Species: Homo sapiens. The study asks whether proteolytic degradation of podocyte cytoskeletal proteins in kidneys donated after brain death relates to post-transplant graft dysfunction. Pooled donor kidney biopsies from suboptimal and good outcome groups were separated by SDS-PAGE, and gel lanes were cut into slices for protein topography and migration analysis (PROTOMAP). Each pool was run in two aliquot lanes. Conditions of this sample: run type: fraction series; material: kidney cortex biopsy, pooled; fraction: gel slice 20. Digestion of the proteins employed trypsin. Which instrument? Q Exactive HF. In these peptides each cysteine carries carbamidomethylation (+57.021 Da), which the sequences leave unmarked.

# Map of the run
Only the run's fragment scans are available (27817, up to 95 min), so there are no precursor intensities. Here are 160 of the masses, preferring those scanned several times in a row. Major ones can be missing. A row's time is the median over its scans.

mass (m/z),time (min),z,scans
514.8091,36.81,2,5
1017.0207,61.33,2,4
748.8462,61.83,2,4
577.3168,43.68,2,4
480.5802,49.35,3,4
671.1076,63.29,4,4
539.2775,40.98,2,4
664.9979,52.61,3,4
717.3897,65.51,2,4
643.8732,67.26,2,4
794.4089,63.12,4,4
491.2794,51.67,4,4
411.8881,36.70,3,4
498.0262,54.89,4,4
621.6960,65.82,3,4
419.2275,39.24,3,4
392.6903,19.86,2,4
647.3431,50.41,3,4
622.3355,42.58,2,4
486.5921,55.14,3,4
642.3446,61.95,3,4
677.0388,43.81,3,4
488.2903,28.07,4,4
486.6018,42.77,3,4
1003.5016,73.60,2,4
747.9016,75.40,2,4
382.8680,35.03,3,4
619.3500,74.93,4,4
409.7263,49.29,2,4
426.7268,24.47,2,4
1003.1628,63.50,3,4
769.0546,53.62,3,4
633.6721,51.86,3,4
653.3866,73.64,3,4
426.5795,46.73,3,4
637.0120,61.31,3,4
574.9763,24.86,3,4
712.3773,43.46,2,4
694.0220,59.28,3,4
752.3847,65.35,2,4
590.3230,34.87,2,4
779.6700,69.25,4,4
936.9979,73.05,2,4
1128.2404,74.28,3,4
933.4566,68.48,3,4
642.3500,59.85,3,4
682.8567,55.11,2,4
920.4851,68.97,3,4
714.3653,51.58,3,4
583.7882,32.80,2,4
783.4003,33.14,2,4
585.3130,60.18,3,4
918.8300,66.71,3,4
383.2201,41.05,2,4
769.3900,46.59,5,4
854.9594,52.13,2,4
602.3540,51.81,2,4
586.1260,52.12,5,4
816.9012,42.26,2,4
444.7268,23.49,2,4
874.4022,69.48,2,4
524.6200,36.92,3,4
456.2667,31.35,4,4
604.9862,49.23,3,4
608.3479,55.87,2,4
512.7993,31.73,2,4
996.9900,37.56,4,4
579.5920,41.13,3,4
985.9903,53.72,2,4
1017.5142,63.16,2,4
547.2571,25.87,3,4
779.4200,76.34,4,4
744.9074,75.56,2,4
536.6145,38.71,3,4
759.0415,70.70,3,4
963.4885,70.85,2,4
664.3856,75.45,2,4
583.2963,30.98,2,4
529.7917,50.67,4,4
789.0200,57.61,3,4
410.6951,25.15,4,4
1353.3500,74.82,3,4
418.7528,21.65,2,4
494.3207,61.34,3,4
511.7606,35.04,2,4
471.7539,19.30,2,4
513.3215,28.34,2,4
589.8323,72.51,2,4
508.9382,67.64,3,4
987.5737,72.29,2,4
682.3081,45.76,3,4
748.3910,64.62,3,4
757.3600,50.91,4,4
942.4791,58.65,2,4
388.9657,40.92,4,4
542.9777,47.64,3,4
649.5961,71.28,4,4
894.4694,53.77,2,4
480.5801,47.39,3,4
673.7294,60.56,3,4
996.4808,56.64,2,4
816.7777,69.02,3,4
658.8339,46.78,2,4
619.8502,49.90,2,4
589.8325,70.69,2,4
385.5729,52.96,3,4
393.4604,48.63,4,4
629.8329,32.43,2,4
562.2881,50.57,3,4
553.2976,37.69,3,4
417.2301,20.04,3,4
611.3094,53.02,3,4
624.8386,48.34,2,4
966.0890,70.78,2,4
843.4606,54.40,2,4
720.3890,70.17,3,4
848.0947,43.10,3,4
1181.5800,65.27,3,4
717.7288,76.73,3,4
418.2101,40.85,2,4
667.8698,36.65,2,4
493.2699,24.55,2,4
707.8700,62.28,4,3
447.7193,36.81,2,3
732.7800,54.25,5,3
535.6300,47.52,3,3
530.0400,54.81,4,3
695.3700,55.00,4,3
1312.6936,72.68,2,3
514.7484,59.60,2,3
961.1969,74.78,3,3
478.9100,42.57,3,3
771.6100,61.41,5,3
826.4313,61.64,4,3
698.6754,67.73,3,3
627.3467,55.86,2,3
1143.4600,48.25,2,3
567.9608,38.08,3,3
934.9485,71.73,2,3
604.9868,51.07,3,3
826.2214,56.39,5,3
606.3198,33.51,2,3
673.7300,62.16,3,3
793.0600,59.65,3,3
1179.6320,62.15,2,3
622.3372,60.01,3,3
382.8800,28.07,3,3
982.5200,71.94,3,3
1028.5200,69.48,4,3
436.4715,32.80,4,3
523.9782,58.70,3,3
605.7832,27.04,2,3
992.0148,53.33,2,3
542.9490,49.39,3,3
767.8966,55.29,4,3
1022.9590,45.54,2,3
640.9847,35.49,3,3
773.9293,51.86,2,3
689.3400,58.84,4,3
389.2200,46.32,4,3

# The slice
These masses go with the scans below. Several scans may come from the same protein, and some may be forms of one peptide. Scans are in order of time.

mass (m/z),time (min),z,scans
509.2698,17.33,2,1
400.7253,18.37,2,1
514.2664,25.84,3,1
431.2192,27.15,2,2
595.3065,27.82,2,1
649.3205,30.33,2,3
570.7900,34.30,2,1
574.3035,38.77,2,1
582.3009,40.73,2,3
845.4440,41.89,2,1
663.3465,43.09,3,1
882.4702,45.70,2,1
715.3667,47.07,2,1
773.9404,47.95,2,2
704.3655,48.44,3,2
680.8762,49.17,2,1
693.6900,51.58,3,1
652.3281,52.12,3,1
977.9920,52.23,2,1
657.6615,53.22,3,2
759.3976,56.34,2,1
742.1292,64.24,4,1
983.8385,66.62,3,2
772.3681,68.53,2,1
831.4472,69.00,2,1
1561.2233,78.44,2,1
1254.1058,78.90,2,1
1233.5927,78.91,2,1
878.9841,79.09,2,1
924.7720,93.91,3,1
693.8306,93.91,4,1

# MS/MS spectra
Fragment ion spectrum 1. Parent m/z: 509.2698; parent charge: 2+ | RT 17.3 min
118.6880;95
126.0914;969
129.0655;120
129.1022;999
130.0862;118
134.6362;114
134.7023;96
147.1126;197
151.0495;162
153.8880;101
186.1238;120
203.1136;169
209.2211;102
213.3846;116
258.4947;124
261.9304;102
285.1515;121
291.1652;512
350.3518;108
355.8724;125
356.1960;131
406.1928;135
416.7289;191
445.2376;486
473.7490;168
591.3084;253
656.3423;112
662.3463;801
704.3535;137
Leading candidate: AGGK(+42.01)AGKDSGK (confidence 90%); alternatively (+42.01)-AGGKAGKDSGK (confidence 10%)
Labelled peaks for the first candidate: immonium K(ac)-NH3 (126.0914), b2 (129.0655), y1-H2O (129.1022), y1-NH3 (130.0862), y1 (147.1126), y2-H2O (186.1238), y3 (291.1652), b4 (356.1960), y4 (406.1928), y8++ (416.7289), y9++ (445.2376), y10++ (473.7490), y6 (591.3084), y7 (662.3463)

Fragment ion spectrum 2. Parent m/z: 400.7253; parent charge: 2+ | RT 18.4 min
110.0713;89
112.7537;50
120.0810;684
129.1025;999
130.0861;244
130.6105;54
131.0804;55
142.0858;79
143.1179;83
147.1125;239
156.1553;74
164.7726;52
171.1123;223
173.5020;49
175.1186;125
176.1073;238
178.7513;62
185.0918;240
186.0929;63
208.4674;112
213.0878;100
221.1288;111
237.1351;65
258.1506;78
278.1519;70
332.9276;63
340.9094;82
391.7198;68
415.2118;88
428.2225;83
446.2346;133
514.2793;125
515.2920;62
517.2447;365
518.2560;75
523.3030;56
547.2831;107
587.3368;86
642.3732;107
Leading candidate: GTKVHMK (confidence 99%)
Labelled peaks: immonium H (110.0713), y1-H2O (129.1025), y1-NH3 (130.0861), a2 (131.0804), y1 (147.1125), y2 (278.1519), precursor-H2O++ (391.7198), y3 (415.2118), y4 (514.2793), b5 (523.3030), y5 (642.3732)

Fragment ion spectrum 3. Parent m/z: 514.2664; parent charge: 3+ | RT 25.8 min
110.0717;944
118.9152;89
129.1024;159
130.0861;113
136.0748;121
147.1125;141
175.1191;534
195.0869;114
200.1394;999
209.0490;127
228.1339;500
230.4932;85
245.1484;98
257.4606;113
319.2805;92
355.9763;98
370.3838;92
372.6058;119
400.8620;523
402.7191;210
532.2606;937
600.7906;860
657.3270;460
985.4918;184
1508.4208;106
Leading candidate: NLIHGSDSVESARR (confidence 90%)
Labelled peaks: immonium H (110.0717), y1 (175.1191), HG internal (195.0869), a2 (200.1394), b2 (228.1339), y4++ (245.1484), y11+++ (400.8620), y7++ (402.7191), y10++ (532.2606), y11++ (600.7906), y12++ (657.3270)

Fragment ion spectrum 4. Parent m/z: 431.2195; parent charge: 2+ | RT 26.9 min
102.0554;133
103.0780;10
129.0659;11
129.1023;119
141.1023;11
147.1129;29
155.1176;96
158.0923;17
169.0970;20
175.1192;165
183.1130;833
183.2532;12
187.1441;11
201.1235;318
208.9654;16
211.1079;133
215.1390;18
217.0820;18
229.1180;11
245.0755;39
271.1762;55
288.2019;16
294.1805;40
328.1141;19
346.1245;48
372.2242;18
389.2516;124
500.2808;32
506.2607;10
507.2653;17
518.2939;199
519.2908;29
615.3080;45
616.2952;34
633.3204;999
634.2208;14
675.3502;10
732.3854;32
Leading candidate: EVDKADGK (confidence 70%)
Labelled peaks: a1 (102.0554), y1-H2O (129.1023), y1 (147.1129), a2 (201.1235), b2-H2O (211.1079), b2 (229.1180), y5-H2O (500.2808), y5 (518.2939), y6-H2O (615.3080), y6-NH3 (616.2952), y6 (633.3204), y7 (732.3854)

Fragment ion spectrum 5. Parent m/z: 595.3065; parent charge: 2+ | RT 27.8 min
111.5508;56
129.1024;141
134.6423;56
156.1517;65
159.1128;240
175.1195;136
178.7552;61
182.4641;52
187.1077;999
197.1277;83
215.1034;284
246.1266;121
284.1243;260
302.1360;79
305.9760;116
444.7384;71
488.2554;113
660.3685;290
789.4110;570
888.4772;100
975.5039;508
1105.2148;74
Leading candidate: DVSVEEEKVR (confidence 99%)
Labelled peaks: y1 (175.1195), a2 (187.1077), b2 (215.1034), b3-H2O (284.1243), b3 (302.1360), y7++ (444.7384), y8++ (488.2554), y5 (660.3685), y6 (789.4110), y7 (888.4772), y8 (975.5039)

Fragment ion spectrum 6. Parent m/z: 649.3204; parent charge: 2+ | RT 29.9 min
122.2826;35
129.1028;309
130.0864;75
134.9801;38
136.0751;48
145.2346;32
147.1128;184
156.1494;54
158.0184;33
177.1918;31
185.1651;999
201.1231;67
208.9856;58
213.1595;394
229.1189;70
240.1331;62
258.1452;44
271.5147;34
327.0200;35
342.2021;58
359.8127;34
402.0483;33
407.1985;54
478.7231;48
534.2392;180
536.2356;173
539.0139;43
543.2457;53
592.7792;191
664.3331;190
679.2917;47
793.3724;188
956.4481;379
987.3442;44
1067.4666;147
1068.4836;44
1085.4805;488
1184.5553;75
Leading candidate: IVEYEKEMEK (confidence 99%)
Labelled peaks: y1-H2O (129.1028), y1-NH3 (130.0864), immonium Y (136.0751), y1 (147.1128), a2 (185.1651), VE-CO internal (201.1231), b2 (213.1595), VE internal (229.1189), y2-H2O (258.1452), b3 (342.2021), y3 (407.1985), y7++ (478.7231), y8-H2O++ (534.2392), y4 (536.2356), y8++ (543.2457), y9++ (592.7792), y5 (664.3331), y6 (793.3724), y8-H2O (1067.4666), y8 (1085.4805), y9 (1184.5553)

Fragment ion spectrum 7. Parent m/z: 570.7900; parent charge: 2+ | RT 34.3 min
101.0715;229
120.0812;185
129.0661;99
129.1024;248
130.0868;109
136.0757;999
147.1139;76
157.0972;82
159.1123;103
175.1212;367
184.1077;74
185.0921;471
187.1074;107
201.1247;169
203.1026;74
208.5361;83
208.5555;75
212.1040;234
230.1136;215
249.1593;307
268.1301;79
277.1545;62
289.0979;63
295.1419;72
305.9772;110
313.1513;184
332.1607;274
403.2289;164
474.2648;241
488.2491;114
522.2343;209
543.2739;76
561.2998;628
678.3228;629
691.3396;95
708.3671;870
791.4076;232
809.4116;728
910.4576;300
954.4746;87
Leading candidate: VSYIGVCQSK (confidence 95%)
Labelled peaks: immonium Q (101.0715), y1-H2O (129.1024), y1-NH3 (130.0868), immonium Y (136.0757), y1 (147.1139), a2 (159.1123), b2 (187.1074), b3-H2O (332.1607), y4 (522.2343), y6 (678.3228), y7 (791.4076), y8 (954.4746)

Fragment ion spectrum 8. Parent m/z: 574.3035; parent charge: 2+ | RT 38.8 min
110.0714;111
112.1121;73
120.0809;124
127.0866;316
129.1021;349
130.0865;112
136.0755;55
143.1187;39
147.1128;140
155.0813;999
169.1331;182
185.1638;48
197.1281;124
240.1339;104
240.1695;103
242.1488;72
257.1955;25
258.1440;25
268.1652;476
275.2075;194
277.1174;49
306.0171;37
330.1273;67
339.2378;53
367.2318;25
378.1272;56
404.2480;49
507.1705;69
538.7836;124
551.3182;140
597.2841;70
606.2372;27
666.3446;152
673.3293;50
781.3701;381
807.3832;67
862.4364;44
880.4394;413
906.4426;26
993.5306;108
Leading candidate: (+26.02)-AGLVDDFEKK (confidence 75%)
Labelled peaks: immonium F (120.0809), a2 (127.0866), y1-H2O (129.1021), y1-NH3 (130.0865), y1 (147.1128), b2 (155.0813), EK-H2O internal (240.1339), a3 (240.1695), y2-H2O (257.1955), EK internal (258.1440), b3 (268.1652), y2 (275.2075), FE internal (277.1174), VDD internal (330.1273), a4 (339.2378), b4 (367.2318), DDF internal (378.1272), y3 (404.2480), DDFE internal (507.1705), y4 (551.3182), b6 (597.2841), y5 (666.3446), y6 (781.3701), y7-H2O (862.4364), y7 (880.4394), y8 (993.5306)

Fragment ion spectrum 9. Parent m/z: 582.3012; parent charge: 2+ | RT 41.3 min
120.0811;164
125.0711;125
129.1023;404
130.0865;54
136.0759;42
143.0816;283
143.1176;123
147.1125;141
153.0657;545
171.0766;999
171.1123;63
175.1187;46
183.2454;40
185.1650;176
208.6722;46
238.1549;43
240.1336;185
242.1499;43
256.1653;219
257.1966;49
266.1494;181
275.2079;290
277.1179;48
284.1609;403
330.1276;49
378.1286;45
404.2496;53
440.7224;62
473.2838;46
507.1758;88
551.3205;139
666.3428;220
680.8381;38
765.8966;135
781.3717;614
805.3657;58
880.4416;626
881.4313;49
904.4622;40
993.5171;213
Leading candidate: (+42.01)-AGLVDDFEKK (confidence 85%)
Labelled peaks: immonium F (120.0811), y1-H2O (129.1023), y1-NH3 (130.0865), a2 (143.0816), GL-CO internal (143.1176), y1 (147.1125), b2-H2O (153.0657), b2 (171.0766), GL internal (171.1123), a3 (256.1653), y2-H2O (257.1966), b3-H2O (266.1494), y2 (275.2079), FE internal (277.1179), b3 (284.1609), VDD internal (330.1276), DDF internal (378.1286), y3 (404.2496), y7++ (440.7224), y4 (551.3205), y5 (666.3428), y6 (781.3717), y7 (880.4416), y8 (993.5171)

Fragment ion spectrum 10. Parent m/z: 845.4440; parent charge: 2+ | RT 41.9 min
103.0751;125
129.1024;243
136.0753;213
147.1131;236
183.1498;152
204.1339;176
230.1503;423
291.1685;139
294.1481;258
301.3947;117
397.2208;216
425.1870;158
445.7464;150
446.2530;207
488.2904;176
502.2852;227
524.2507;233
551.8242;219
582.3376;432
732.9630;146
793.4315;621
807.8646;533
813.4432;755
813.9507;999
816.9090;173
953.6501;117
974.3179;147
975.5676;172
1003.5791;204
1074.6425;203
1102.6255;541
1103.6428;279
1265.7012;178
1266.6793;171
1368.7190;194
Leading candidate: RTPVQPNPIVYMM(+15.99)K (confidence 95%)
Labelled peaks: y1-H2O (129.1024), immonium Y (136.0753), y1 (147.1131), y2-CH4SO (230.1503), y2 (294.1481), b7++ (397.2208), y3 (425.1870), b8++ (445.7464), b9++ (502.2852), y4-CH4SO (524.2507), b10++ (551.8242), b5 (582.3376), b7 (793.4315), precursor-CH4SO++ (813.4432), precursor-CH4SO++ isotope (813.9507), b9 (1003.5791), a10 (1074.6425), b10 (1102.6255), b11 (1265.7012)

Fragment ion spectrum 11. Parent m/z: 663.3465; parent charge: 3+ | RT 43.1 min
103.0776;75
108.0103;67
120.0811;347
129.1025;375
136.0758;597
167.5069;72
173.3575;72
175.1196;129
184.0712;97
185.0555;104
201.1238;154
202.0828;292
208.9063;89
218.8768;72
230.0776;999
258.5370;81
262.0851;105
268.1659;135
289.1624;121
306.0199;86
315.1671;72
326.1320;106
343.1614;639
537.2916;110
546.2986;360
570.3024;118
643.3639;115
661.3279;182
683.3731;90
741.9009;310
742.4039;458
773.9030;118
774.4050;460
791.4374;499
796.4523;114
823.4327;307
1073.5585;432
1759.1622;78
Leading candidate: NDIVNM(+15.99)LVGNKIDKENR (confidence 99%)
Labelled peaks: y1 (175.1196), a2 (202.0828), b2 (230.0776), NM(+15.99) internal (262.0851), y2 (289.1624), a3 (315.1671), b3-NH3 (326.1320), b3 (343.1614), y9++ (537.2916), y4 (546.2986), y11++ (643.3639), y5 (661.3279), y13-CH4SO++ (741.9009), y13-CH4SO++ isotope (742.4039), y13++ (773.9030), y6 (774.4050), y14-CH4SO++ (791.4374), y14++ (823.4327), y9 (1073.5585)

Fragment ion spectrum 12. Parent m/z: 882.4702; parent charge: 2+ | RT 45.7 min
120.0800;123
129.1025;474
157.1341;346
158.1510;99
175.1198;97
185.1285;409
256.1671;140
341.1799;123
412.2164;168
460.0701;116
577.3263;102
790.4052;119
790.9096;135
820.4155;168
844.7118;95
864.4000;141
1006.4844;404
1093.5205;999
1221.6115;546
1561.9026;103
Leading candidate: AIASSLKSWNETLTSR (confidence 99%)
Labelled peaks: a2 (157.1341), y1 (175.1198), b2 (185.1285), b3 (256.1671), b5-H2O (412.2164), y5 (577.3263), y14++ (790.4052), y14++ isotope (790.9096), y7 (820.4155), y8 (1006.4844), y9 (1093.5205), y10 (1221.6115)

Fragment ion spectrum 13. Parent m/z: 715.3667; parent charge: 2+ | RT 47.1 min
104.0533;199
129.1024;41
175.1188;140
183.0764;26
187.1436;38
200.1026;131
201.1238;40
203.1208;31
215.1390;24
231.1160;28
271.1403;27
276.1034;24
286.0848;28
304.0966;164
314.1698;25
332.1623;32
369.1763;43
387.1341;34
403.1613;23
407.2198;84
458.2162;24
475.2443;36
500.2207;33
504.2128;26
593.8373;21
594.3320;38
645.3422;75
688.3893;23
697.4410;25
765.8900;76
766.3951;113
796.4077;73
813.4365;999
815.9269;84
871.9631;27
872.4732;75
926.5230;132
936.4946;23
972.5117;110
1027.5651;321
Leading candidate: GDMVTLPAGIYHR (confidence 99%)
Labelled peaks: immonium M (104.0533), y1 (175.1188), TL-CO internal (187.1436), VT internal (201.1238), MV-CO internal (203.1208), TL internal (215.1390), MV internal (231.1160), a3 (276.1034), b3-H2O (286.0848), b3 (304.0966), MVT internal (332.1623), b4 (403.1613), y7++ (407.2198), y3-NH3 (458.2162), y3 (475.2443), b5 (504.2128), y5 (645.3422), y7-NH3 (796.4077), y7 (813.4365), y8 (926.5230), y9 (1027.5651)

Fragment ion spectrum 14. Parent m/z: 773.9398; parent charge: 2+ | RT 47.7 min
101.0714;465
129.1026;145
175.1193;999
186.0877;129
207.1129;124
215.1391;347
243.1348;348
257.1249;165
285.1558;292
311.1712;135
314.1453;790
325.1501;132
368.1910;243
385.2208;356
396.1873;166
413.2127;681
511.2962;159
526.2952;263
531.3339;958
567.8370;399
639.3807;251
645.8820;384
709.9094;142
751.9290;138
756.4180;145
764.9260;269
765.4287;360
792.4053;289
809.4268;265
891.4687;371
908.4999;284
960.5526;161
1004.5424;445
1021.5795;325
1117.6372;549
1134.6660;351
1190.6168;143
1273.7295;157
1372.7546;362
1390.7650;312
Leading candidate: GAQGVILVYDVTRR (confidence 99%)
Labelled peaks: a2 (101.0714), y1 (175.1193), QG internal (186.0877), b3 (257.1249), QGV internal (285.1558), b4 (314.1453), a5 (385.2208), b5-NH3 (396.1873), b5 (413.2127), y8++ (511.2962), b6 (526.2952), y4 (531.3339), y9++ (567.8370), b7 (639.3807), y11++ (645.8820), y12++ (709.9094), precursor-H2O++ (764.9260), precursor-NH3++ (765.4287), y6-NH3 (792.4053), y6 (809.4268), y7-NH3 (891.4687), y7 (908.4999), y8-NH3 (1004.5424), y8 (1021.5795), y9-NH3 (1117.6372), y9 (1134.6660), y11-NH3 (1273.7295), b13 (1372.7546)

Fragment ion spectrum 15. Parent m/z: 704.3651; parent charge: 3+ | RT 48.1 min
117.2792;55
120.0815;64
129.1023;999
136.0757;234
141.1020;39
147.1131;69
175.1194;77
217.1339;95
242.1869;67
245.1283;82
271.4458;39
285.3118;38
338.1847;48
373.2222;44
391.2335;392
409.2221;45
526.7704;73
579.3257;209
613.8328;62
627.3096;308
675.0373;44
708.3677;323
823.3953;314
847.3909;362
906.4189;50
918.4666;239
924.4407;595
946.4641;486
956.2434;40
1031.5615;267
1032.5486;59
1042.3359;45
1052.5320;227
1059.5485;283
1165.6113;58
Leading candidate: (+26.02)-RLSEDYGVLKTDEGIAYR (confidence 80%)
Labelled peaks: immonium Y (136.0757), y1 (175.1194), LK internal (242.1869), y2 (338.1847), y3 (409.2221), y9++ (526.7704), y5 (579.3257), b5 (627.3096), y6 (708.3677), y7 (823.3953), b7 (847.3909), a8 (918.4666), y8 (924.4407), b8 (946.4641), y9 (1052.5320), b9 (1059.5485), y10 (1165.6113)

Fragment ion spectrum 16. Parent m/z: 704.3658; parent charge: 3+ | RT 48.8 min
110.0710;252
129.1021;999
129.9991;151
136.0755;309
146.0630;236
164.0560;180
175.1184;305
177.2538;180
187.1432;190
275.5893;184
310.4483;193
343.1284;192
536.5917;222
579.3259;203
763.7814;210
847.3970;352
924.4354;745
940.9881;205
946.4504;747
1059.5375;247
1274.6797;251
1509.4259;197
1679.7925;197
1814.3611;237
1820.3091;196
Leading candidate: (+26.02)-RLSEDYGVLKTDEGIAYR (confidence 35%)
Labelled peaks: immonium Y (136.0755), y1 (175.1184), y5 (579.3259), b7 (847.3970), y8 (924.4354), b8 (946.4504), b9 (1059.5375)

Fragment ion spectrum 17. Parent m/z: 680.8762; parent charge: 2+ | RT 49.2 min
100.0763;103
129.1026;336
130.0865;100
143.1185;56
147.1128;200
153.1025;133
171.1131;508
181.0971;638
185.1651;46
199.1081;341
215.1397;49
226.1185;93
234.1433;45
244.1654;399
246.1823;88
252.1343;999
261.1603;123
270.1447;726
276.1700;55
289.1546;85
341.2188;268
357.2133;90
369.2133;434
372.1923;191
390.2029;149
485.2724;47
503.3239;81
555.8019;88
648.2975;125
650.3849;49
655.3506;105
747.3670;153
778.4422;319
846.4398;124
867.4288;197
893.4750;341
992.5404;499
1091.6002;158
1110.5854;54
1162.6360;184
Leading candidate: (+26.02)-ATAVVDGAFKEVK (confidence 90%)
Labelled peaks: y1-H2O (129.1026), y1-NH3 (130.0865), y1 (147.1128), a2 (171.1131), b2-H2O (181.0971), b2 (199.1081), y2 (246.1823), b3-H2O (252.1343), b3 (270.1447), FK internal (276.1700), a4 (341.2188), y3-H2O (357.2133), b4 (369.2133), y4 (503.3239), y5 (650.3849), y7 (778.4422), y8 (893.4750), y9 (992.5404), y10 (1091.6002), y11 (1162.6360)

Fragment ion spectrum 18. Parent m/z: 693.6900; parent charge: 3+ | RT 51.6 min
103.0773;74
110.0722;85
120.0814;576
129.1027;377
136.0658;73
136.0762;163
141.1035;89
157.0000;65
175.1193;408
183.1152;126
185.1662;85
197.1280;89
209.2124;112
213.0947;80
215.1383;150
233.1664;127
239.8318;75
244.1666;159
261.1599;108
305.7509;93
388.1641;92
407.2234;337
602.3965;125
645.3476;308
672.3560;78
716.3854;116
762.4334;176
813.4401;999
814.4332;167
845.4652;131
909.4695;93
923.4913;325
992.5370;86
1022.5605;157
Leading candidate: IFMEKGDMVTLPAGIYHR at M+1 (confidence 90%)
Labelled peaks: immonium H (110.0722), immonium F (120.0814), immonium Y (136.0762), y1 (175.1193), TL-H2O internal (197.1280), TL internal (215.1383), a2 (233.1664), b2 (261.1599), y7++ (407.2234), y5 (645.3476), y6 (716.3854), y7 (813.4401)

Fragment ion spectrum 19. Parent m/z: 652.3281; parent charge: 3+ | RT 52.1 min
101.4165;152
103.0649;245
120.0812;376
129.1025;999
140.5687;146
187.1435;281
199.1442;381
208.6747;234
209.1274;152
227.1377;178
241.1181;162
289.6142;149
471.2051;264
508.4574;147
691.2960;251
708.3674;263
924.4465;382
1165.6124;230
Leading candidate: (+26.02)-LSEDYGVLKTDEGIAYR (confidence 40%)
Labelled peaks: a2 (199.1442), b2-H2O (209.1274), b2 (227.1377), b4 (471.2051), b6 (691.2960), y6 (708.3674), y8 (924.4465), y10 (1165.6124)

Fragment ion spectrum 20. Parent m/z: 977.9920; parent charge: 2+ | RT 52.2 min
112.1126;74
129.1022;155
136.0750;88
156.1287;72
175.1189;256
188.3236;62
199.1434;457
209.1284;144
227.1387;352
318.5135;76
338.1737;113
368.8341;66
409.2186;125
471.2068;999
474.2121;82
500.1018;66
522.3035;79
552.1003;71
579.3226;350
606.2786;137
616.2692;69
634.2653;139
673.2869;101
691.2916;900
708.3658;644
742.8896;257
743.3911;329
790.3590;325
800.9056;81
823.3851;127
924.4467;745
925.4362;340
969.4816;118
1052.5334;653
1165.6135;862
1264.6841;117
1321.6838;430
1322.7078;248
Leading candidate: (+26.02)-LSEDYGVLKTDEGIAYR (confidence 90%)
Labelled peaks: a1 (112.1126), immonium Y (136.0750), y1 (175.1189), a2 (199.1434), b2-H2O (209.1284), b2 (227.1387), b3-H2O (338.1737), y3 (409.2186), b4 (471.2068), y4 (522.3035), y5 (579.3226), a5 (606.2786), b5 (634.2653), b6-H2O (673.2869), b6 (691.2916), y6 (708.3658), y13++ (742.8896), y13++ isotope (743.3911), b7 (790.3590), y7 (823.3851), y8 (924.4467), precursor-NH3++ (969.4816), y9 (1052.5334), y10 (1165.6135), y11 (1264.6841)

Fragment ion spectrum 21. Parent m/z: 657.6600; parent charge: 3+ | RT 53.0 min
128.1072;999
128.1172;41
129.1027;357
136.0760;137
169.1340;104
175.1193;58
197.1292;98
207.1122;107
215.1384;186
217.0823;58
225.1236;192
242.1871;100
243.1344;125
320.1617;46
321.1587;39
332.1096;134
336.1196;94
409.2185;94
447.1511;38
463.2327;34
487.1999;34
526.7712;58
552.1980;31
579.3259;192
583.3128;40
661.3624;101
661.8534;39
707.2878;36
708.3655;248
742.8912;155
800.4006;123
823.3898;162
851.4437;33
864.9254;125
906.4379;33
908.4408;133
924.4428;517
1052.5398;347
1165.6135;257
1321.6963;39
Compared with scan 20, this peptide measures about 15.99 Da heavier. Shared peaks include scan 20's y3, y5, y6, y7, y8, y9, y10 and y13++. Shifted by that mass: scan 20's b2 to 243.1344, b4 to 487.1999, b6 to 707.2878.
Leading candidate: (+42.01)-LSEDYGVLKTDEGIAYR (confidence 80%)
Labelled peaks: a1 (128.1072), immonium Y (136.0760), y1 (175.1193), a2 (215.1384), SE internal (217.0823), b2-H2O (225.1236), LK internal (242.1871), b2 (243.1344), YGV internal (320.1617), y2-NH3 (321.1587), SED internal (332.1096), DYG internal (336.1196), y3 (409.2185), b4 (487.1999), y9++ (526.7712), y5 (579.3259), y10++ (583.3128), y12++ (661.3624), b6 (707.2878), y6 (708.3655), y13++ (742.8912), y14++ (800.4006), y7 (823.3898), y15++ (864.9254), y8-H2O (906.4379), y16++ (908.4408), y8 (924.4428), y9 (1052.5398), y10 (1165.6135), y12 (1321.6963)

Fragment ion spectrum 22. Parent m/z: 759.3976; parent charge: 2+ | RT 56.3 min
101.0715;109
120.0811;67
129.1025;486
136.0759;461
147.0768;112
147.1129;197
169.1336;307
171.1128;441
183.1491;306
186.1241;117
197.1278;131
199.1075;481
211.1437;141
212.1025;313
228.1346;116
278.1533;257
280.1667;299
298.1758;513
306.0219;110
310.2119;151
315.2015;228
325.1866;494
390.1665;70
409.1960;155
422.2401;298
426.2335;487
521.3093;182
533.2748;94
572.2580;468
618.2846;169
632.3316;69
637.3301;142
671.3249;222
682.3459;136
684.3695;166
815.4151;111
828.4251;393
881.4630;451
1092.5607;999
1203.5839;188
Leading candidate: TPVQPNPIVYMMK (confidence 99%)
Labelled peaks: immonium Q (101.0715), y1-H2O (129.1025), immonium Y (136.0759), y1 (147.1129), PV-CO internal (169.1336), a2 (171.1128), PI-CO internal (183.1491), PV internal (197.1278), b2 (199.1075), PI internal (211.1437), PN internal (212.1025), VQ internal (228.1346), y2 (278.1533), b3-H2O (280.1667), b3 (298.1758), PIV internal (310.2119), PVQ internal (325.1866), y3 (409.1960), PVQP internal (422.2401), b4 (426.2335), PNPIV internal (521.3093), y4 (572.2580), b6 (637.3301), y5 (671.3249), PNPIVY internal (684.3695), y7 (881.4630), y9 (1092.5607), y10-NH3 (1203.5839)

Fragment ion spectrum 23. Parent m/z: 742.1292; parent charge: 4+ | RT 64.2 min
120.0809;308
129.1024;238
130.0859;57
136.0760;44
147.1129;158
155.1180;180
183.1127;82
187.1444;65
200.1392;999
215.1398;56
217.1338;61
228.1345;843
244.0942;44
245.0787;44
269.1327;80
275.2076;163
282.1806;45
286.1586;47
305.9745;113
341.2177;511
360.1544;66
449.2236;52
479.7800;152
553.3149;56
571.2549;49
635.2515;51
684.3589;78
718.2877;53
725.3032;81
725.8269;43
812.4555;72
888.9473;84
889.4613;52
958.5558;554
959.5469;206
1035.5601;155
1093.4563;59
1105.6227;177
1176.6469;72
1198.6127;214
Leading candidate: NLIPFDQM(+15.99)TIEDLNEAFPETKLDKK (confidence 90%)
Labelled peaks: immonium F (120.0809), y1-H2O (129.1024), y1-NH3 (130.0859), y1 (147.1129), TI-CO internal (187.1444), a2 (200.1392), TI internal (215.1398), b2 (228.1345), DQ internal (244.0942), ED internal (245.0787), y2 (275.2076), b3 (341.2177), PFD internal (360.1544), y8++ (479.7800), y9++ (553.3149), PFDQM(+15.99) internal (635.2515), PETKLD internal (684.3589), y15++ (888.9473), y8 (958.5558), y9 (1105.6227), y10 (1176.6469)

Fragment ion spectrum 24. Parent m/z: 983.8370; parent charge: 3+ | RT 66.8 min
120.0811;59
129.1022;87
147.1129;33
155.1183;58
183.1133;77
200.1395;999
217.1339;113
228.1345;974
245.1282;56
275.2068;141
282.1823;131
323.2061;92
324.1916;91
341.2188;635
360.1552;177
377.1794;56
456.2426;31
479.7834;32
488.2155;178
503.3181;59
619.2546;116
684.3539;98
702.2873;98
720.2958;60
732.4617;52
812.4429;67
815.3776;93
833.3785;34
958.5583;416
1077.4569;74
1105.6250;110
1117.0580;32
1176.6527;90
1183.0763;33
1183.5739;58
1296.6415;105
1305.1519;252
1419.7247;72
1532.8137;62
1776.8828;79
Relative to scan 23, this peptide measures about 16.00 Da lighter. The peaks in common include scan 23's b2, b3, y1, y2, y8, y8++, y9 and y10.
Leading candidate: NLIPFDQMTIEDLNEAFPETKLDKK (confidence 99%)
Labelled peaks: immonium F (120.0811), y1-H2O (129.1022), y1 (147.1129), a2 (200.1395), PF-CO internal (217.1339), b2 (228.1345), PF internal (245.1282), y2 (275.2068), b3-H2O (323.2061), b3-NH3 (324.1916), b3 (341.2188), PFD internal (360.1552), PETK internal (456.2426), y8++ (479.7834), PFDQ internal (488.2155), y4 (503.3181), PFDQM internal (619.2546), PETKLD internal (684.3539), y6 (732.4617), y8 (958.5583), y9 (1105.6250), y19-NH3++ (1117.0580), y10 (1176.6527), y20++ (1183.0763), y20++ isotope (1183.5739), y22-NH3++ (1296.6415), y22++ (1305.1519), y12 (1419.7247), y13 (1532.8137), y15 (1776.8828)

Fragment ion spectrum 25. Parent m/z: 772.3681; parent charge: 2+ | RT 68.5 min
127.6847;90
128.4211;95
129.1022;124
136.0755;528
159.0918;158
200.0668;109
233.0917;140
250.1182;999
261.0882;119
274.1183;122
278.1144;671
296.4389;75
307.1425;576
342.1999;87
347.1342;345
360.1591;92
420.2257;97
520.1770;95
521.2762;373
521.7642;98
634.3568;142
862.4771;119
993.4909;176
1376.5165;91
Leading candidate: NYSWMDIITICK (confidence 99%)
Labelled peaks: y1-H2O (129.1022), immonium Y (136.0755), immonium W (159.0918), a2 (250.1182), b2-NH3 (261.0882), SW internal (274.1183), b2 (278.1144), y2 (307.1425), DII internal (342.1999), b3-H2O (347.1342), MDI internal (360.1591), y3 (420.2257), y4 (521.2762), y5 (634.3568), y7 (862.4771), y8 (993.4909)

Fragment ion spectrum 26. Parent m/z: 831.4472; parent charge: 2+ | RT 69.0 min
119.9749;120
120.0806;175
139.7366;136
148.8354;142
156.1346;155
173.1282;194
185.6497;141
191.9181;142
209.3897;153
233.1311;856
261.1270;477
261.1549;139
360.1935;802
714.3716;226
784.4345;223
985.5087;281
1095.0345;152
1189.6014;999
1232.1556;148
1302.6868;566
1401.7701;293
Leading candidate: M(+15.99)IVLGFSNPINWVR (confidence 90%)
Labelled peaks: immonium F (120.0806), a2 (233.1311), b2 (261.1270), b3 (360.1935), y6 (784.4345), y8 (985.5087), y10 (1189.6014), y11 (1302.6868), y12 (1401.7701)

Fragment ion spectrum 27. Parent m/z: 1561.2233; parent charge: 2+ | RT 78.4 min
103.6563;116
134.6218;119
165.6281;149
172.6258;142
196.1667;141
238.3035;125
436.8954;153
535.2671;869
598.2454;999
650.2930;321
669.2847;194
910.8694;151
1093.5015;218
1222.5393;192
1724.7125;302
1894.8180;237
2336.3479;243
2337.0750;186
Leading candidate: QSVGNEAEIWLGLNDMAAEGTWVDMTGAR (confidence 60%)
Labelled peaks: y5 (535.2671), b6-NH3 (598.2454), y6 (650.2930), b7-NH3 (669.2847), y10 (1093.5015), y11 (1222.5393), y16 (1724.7125), y18 (1894.8180)

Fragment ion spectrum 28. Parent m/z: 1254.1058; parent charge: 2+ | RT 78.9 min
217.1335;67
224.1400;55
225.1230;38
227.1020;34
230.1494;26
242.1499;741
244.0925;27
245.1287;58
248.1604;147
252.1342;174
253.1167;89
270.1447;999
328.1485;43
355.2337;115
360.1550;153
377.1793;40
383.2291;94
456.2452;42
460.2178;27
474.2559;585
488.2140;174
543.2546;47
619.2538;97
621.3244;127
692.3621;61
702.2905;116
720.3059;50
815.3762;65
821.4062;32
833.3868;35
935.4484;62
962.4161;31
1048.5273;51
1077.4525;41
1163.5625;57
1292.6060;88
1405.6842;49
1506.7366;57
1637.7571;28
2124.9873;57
Leading candidate: (+42.01)-NLIPFDQMTIEDLNEAFPETK (confidence 75%)
Labelled peaks: PF-CO internal (217.1335), PE internal (227.1020), y2-H2O (230.1494), a2 (242.1499), DQ internal (244.0925), PF internal (245.1287), y2 (248.1604), b2-H2O (252.1342), b2-NH3 (253.1167), b2 (270.1447), PET internal (328.1485), a3 (355.2337), PFD internal (360.1550), b3 (383.2291), y4-H2O (456.2452), y4 (474.2559), PFDQ internal (488.2140), PFDQM internal (619.2538), y5 (621.3244), y6 (692.3621), PFDQMT internal (720.3059), y7 (821.4062), y8 (935.4484), y9 (1048.5273), y10 (1163.5625), y11 (1292.6060), y12 (1405.6842), y13 (1506.7366), y18 (2124.9873)

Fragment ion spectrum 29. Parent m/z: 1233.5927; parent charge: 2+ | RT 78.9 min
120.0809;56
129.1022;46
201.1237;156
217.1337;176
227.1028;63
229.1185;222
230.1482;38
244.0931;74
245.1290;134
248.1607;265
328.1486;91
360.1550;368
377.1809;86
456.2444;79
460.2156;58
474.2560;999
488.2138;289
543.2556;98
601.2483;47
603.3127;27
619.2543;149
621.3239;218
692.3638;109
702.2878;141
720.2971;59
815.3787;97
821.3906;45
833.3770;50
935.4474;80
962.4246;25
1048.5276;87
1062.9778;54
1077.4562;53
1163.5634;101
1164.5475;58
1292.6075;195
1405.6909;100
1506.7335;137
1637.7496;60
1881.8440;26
Leading candidate: N(+0.98)LIPFDQMTIEDLNEAFPETK (confidence 98%)
Labelled peaks: immonium F (120.0809), y1-H2O (129.1022), a2 (201.1237), PF-CO internal (217.1337), PE internal (227.1028), b2 (229.1185), y2-H2O (230.1482), DQ internal (244.0931), PF internal (245.1290), y2 (248.1607), PET internal (328.1486), PFD internal (360.1550), y4-H2O (456.2444), y4 (474.2560), PFDQ internal (488.2138), y5-H2O (603.3127), PFDQM internal (619.2543), y5 (621.3239), y6 (692.3638), y7 (821.3906), y8 (935.4474), y9 (1048.5276), y18++ (1062.9778), y10 (1163.5634), y11 (1292.6075), y12 (1405.6909), y13 (1506.7335), y14 (1637.7496)

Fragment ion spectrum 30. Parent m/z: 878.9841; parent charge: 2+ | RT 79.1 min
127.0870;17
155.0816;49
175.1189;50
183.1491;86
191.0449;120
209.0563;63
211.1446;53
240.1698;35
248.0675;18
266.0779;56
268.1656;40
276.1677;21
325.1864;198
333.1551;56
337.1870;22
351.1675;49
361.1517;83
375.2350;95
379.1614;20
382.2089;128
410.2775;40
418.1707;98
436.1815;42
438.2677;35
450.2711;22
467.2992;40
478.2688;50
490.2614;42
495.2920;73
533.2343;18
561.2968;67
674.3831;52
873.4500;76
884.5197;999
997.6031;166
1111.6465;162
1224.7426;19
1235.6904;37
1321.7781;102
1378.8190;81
Leading candidate: EGGLGPLNIPLLADVTR, carrying a sodium ion in place of a proton (+21.982 Da) at an undetermined site (confidence 90%)
Labelled peaks: GP-CO internal (127.0870), GP internal (155.0816), y1 (175.1189), PL-CO internal (183.1491), b2-H2O (191.0449), b2 (209.0563), PL internal (211.1446), b3-H2O (248.0675), b3 (266.0779), LGP internal (268.1656), y2 (276.1677), PLN internal (325.1864), b4-H2O (361.1517), y3 (375.2350), b4 (379.1614), GPLN internal (382.2089), b5-H2O (418.1707), b5 (436.1815), y4 (490.2614), b6 (533.2343), y5 (561.2968), y6 (674.3831), b9 (873.4500), y8 (884.5197), y9 (997.6031), y10 (1111.6465), y11 (1224.7426), y12 (1321.7781), y13 (1378.8190)

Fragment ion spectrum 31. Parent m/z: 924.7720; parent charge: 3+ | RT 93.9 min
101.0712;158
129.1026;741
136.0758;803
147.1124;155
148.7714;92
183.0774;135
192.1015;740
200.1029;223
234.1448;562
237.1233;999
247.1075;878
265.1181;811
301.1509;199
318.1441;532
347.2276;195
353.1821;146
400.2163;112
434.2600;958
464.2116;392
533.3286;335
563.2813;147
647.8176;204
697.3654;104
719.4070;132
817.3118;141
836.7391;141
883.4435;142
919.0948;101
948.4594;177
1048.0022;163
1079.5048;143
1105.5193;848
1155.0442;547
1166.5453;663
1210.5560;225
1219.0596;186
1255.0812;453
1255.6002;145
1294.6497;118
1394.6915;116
Leading candidate: YTAQVDAEEKEDVKSCAEWVSLSK (confidence 99%)
Labelled peaks: immonium Q (101.0712), y1-H2O (129.1026), immonium Y (136.0758), y1 (147.1124), AQ internal (200.1029), y2 (234.1448), a2 (237.1233), b2-H2O (247.1075), b2 (265.1181), TAQ internal (301.1509), b3-H2O (318.1441), y3 (347.2276), TAQV internal (400.2163), y4 (434.2600), b4 (464.2116), y5 (533.3286), b5 (563.2813), y11++ (647.8176), y12++ (697.3654), y6 (719.4070), y22+++ (836.7391), y15++ (883.4435), precursor-NH3+++ (919.0948), y18++ (1048.0022), y9 (1079.5048), y19++ (1105.5193), y20++ (1155.0442), y10 (1166.5453), y21-NH3++ (1210.5560), y21++ (1219.0596), y11 (1294.6497)

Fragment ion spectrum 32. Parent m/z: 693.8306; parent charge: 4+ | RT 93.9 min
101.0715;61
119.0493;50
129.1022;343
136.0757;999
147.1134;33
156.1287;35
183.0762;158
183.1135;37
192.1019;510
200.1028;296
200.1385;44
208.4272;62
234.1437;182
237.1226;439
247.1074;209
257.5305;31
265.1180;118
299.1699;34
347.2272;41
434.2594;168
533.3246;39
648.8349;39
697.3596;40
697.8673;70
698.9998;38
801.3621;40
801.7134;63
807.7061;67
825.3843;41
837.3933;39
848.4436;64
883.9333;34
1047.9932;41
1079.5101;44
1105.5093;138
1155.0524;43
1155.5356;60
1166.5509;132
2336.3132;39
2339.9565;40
The same neutral mass as scan 31, in a different charge state and at about the same time. Shared peaks include that scan's y4, y5, y9, y10, y12++, y18++, y19++ and y20++.
Leading candidate: YTAQVDAEEKEDVKSCAEWVSLSK (confidence 99%)
Labelled peaks: immonium Q (101.0715), y1-H2O (129.1022), immonium Y (136.0757), y1 (147.1134), AQ internal (200.1028), y2 (234.1437), a2 (237.1226), b2-H2O (247.1074), b2 (265.1180), AQV internal (299.1699), y3 (347.2272), y4 (434.2594), y5 (533.3246), y12++ (697.3596), y18+++ (698.9998), y7 (848.4436), y18++ (1047.9932), y9 (1079.5101), y19++ (1105.5093), y20++ (1155.0524), y10 (1166.5509)

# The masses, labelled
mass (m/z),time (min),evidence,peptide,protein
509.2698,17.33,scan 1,AGGK(+42.01)AGKDSGK (site uncertain),H2AZ1 (or a close relative)
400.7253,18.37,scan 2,GTKVHMK,CLEC3B
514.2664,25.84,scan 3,NLIHGSDSVESARR,NME3
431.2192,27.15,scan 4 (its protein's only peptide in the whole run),EVDKADGK (uncertain),"NLRP2, if the peptide is right (rests on one peptide)"
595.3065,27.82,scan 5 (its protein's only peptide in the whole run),DVSVEEEKVR,CYBC1 (rests on one peptide)
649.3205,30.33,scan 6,IVEYEKEMEK,ATP5PD
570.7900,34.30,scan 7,VSYIGVCQSK,OCIAD2
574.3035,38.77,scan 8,(+26.02)-AGLVDDFEKK (uncertain),"ATP5PD, if the peptide is right"
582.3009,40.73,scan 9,(+42.01)-AGLVDDFEKK,ATP5PD
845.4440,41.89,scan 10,RTPVQPNPIVYMM(+15.99)K,NDUFB10
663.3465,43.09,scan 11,NDIVNM(+15.99)LVGNKIDKENR,RAB18
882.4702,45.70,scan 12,AIASSLKSWNETLTSR,ATP5PD
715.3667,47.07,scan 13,GDMVTLPAGIYHR,ADI1
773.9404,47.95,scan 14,GAQGVILVYDVTRR,RAB18
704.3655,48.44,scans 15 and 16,(+26.02)-RLSEDYGVLKTDEGIAYR (uncertain),"PRDX2, if the peptide is right"
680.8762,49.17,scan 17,(+26.02)-ATAVVDGAFKEVK,PRDX2
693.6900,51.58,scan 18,IFMEKGDMVTLPAGIYHR at M+1,ADI1
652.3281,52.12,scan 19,(+26.02)-LSEDYGVLKTDEGIAYR (only a guess),"PRDX2, if the peptide is right"
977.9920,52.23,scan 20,(+26.02)-LSEDYGVLKTDEGIAYR,PRDX2
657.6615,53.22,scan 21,(+42.01)-LSEDYGVLKTDEGIAYR (uncertain),"PRDX2, if the peptide is right"
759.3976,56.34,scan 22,TPVQPNPIVYMMK,NDUFB10
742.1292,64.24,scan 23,NLIPFDQM(+15.99)TIEDLNEAFPETKLDKK,ATP5PD
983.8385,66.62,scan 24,NLIPFDQMTIEDLNEAFPETKLDKK,ATP5PD
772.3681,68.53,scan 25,NYSWMDIITICK,ADI1
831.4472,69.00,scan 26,M(+15.99)IVLGFSNPINWVR,MAIP1
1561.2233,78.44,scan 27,QSVGNEAEIWLGLNDMAAEGTWVDMTGAR (uncertain),"CLEC3B, if the peptide is right"
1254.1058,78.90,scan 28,(+42.01)-NLIPFDQMTIEDLNEAFPETK (uncertain),"ATP5PD, if the peptide is right"
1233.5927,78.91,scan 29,N(+0.98)LIPFDQMTIEDLNEAFPETK,ATP5PD
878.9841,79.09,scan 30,EGGLGPLNIPLLADVTR with a sodium ion in place of a proton (+21.982 Da) (unlocalised),PRDX2
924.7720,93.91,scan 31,YTAQVDAEEKEDVKSCAEWVSLSK,ATP5PD
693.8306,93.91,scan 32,YTAQVDAEEKEDVKSCAEWVSLSK,ATP5PD

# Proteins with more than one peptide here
- Scans 6, 9, 12, 23, 24, 29, 31 and 32: 6 peptides of ATP synthase peripheral stalk subunit d, mitochondrial (ATP5PD, O75947). These scans cover residues 26-41, 64-73, 86-109, 112-121 and 124-148 of its 161 residues. Scans 8 and 28 may belong here too.
- Scans 10 and 22: 2 peptides of NADH dehydrogenase [ubiquinone] 1 beta subcomplex subunit 10 (NDUFB10, O96000). These scans cover residues 16-29 of its 172 residues.
- Scans 11 and 14: 2 peptides of Ras-related protein Rab-18 (RAB18, Q9NP72). These scans cover residues 80-93 and 113-129 of its 206 residues.
- Scans 13, 18 and 25: 3 peptides of Acireductone dioxygenase (ADI1, Q9BV57). These scans cover residues 60-71 and 117-134 of its 179 residues.
- Scans 17, 20 and 30: 3 peptides of Peroxiredoxin-2 (PRDX2, P32119). These scans cover residues 17-29, 93-109 and 111-127 of its 198 residues. Scans 15, 16, 19 and 21 may belong here too.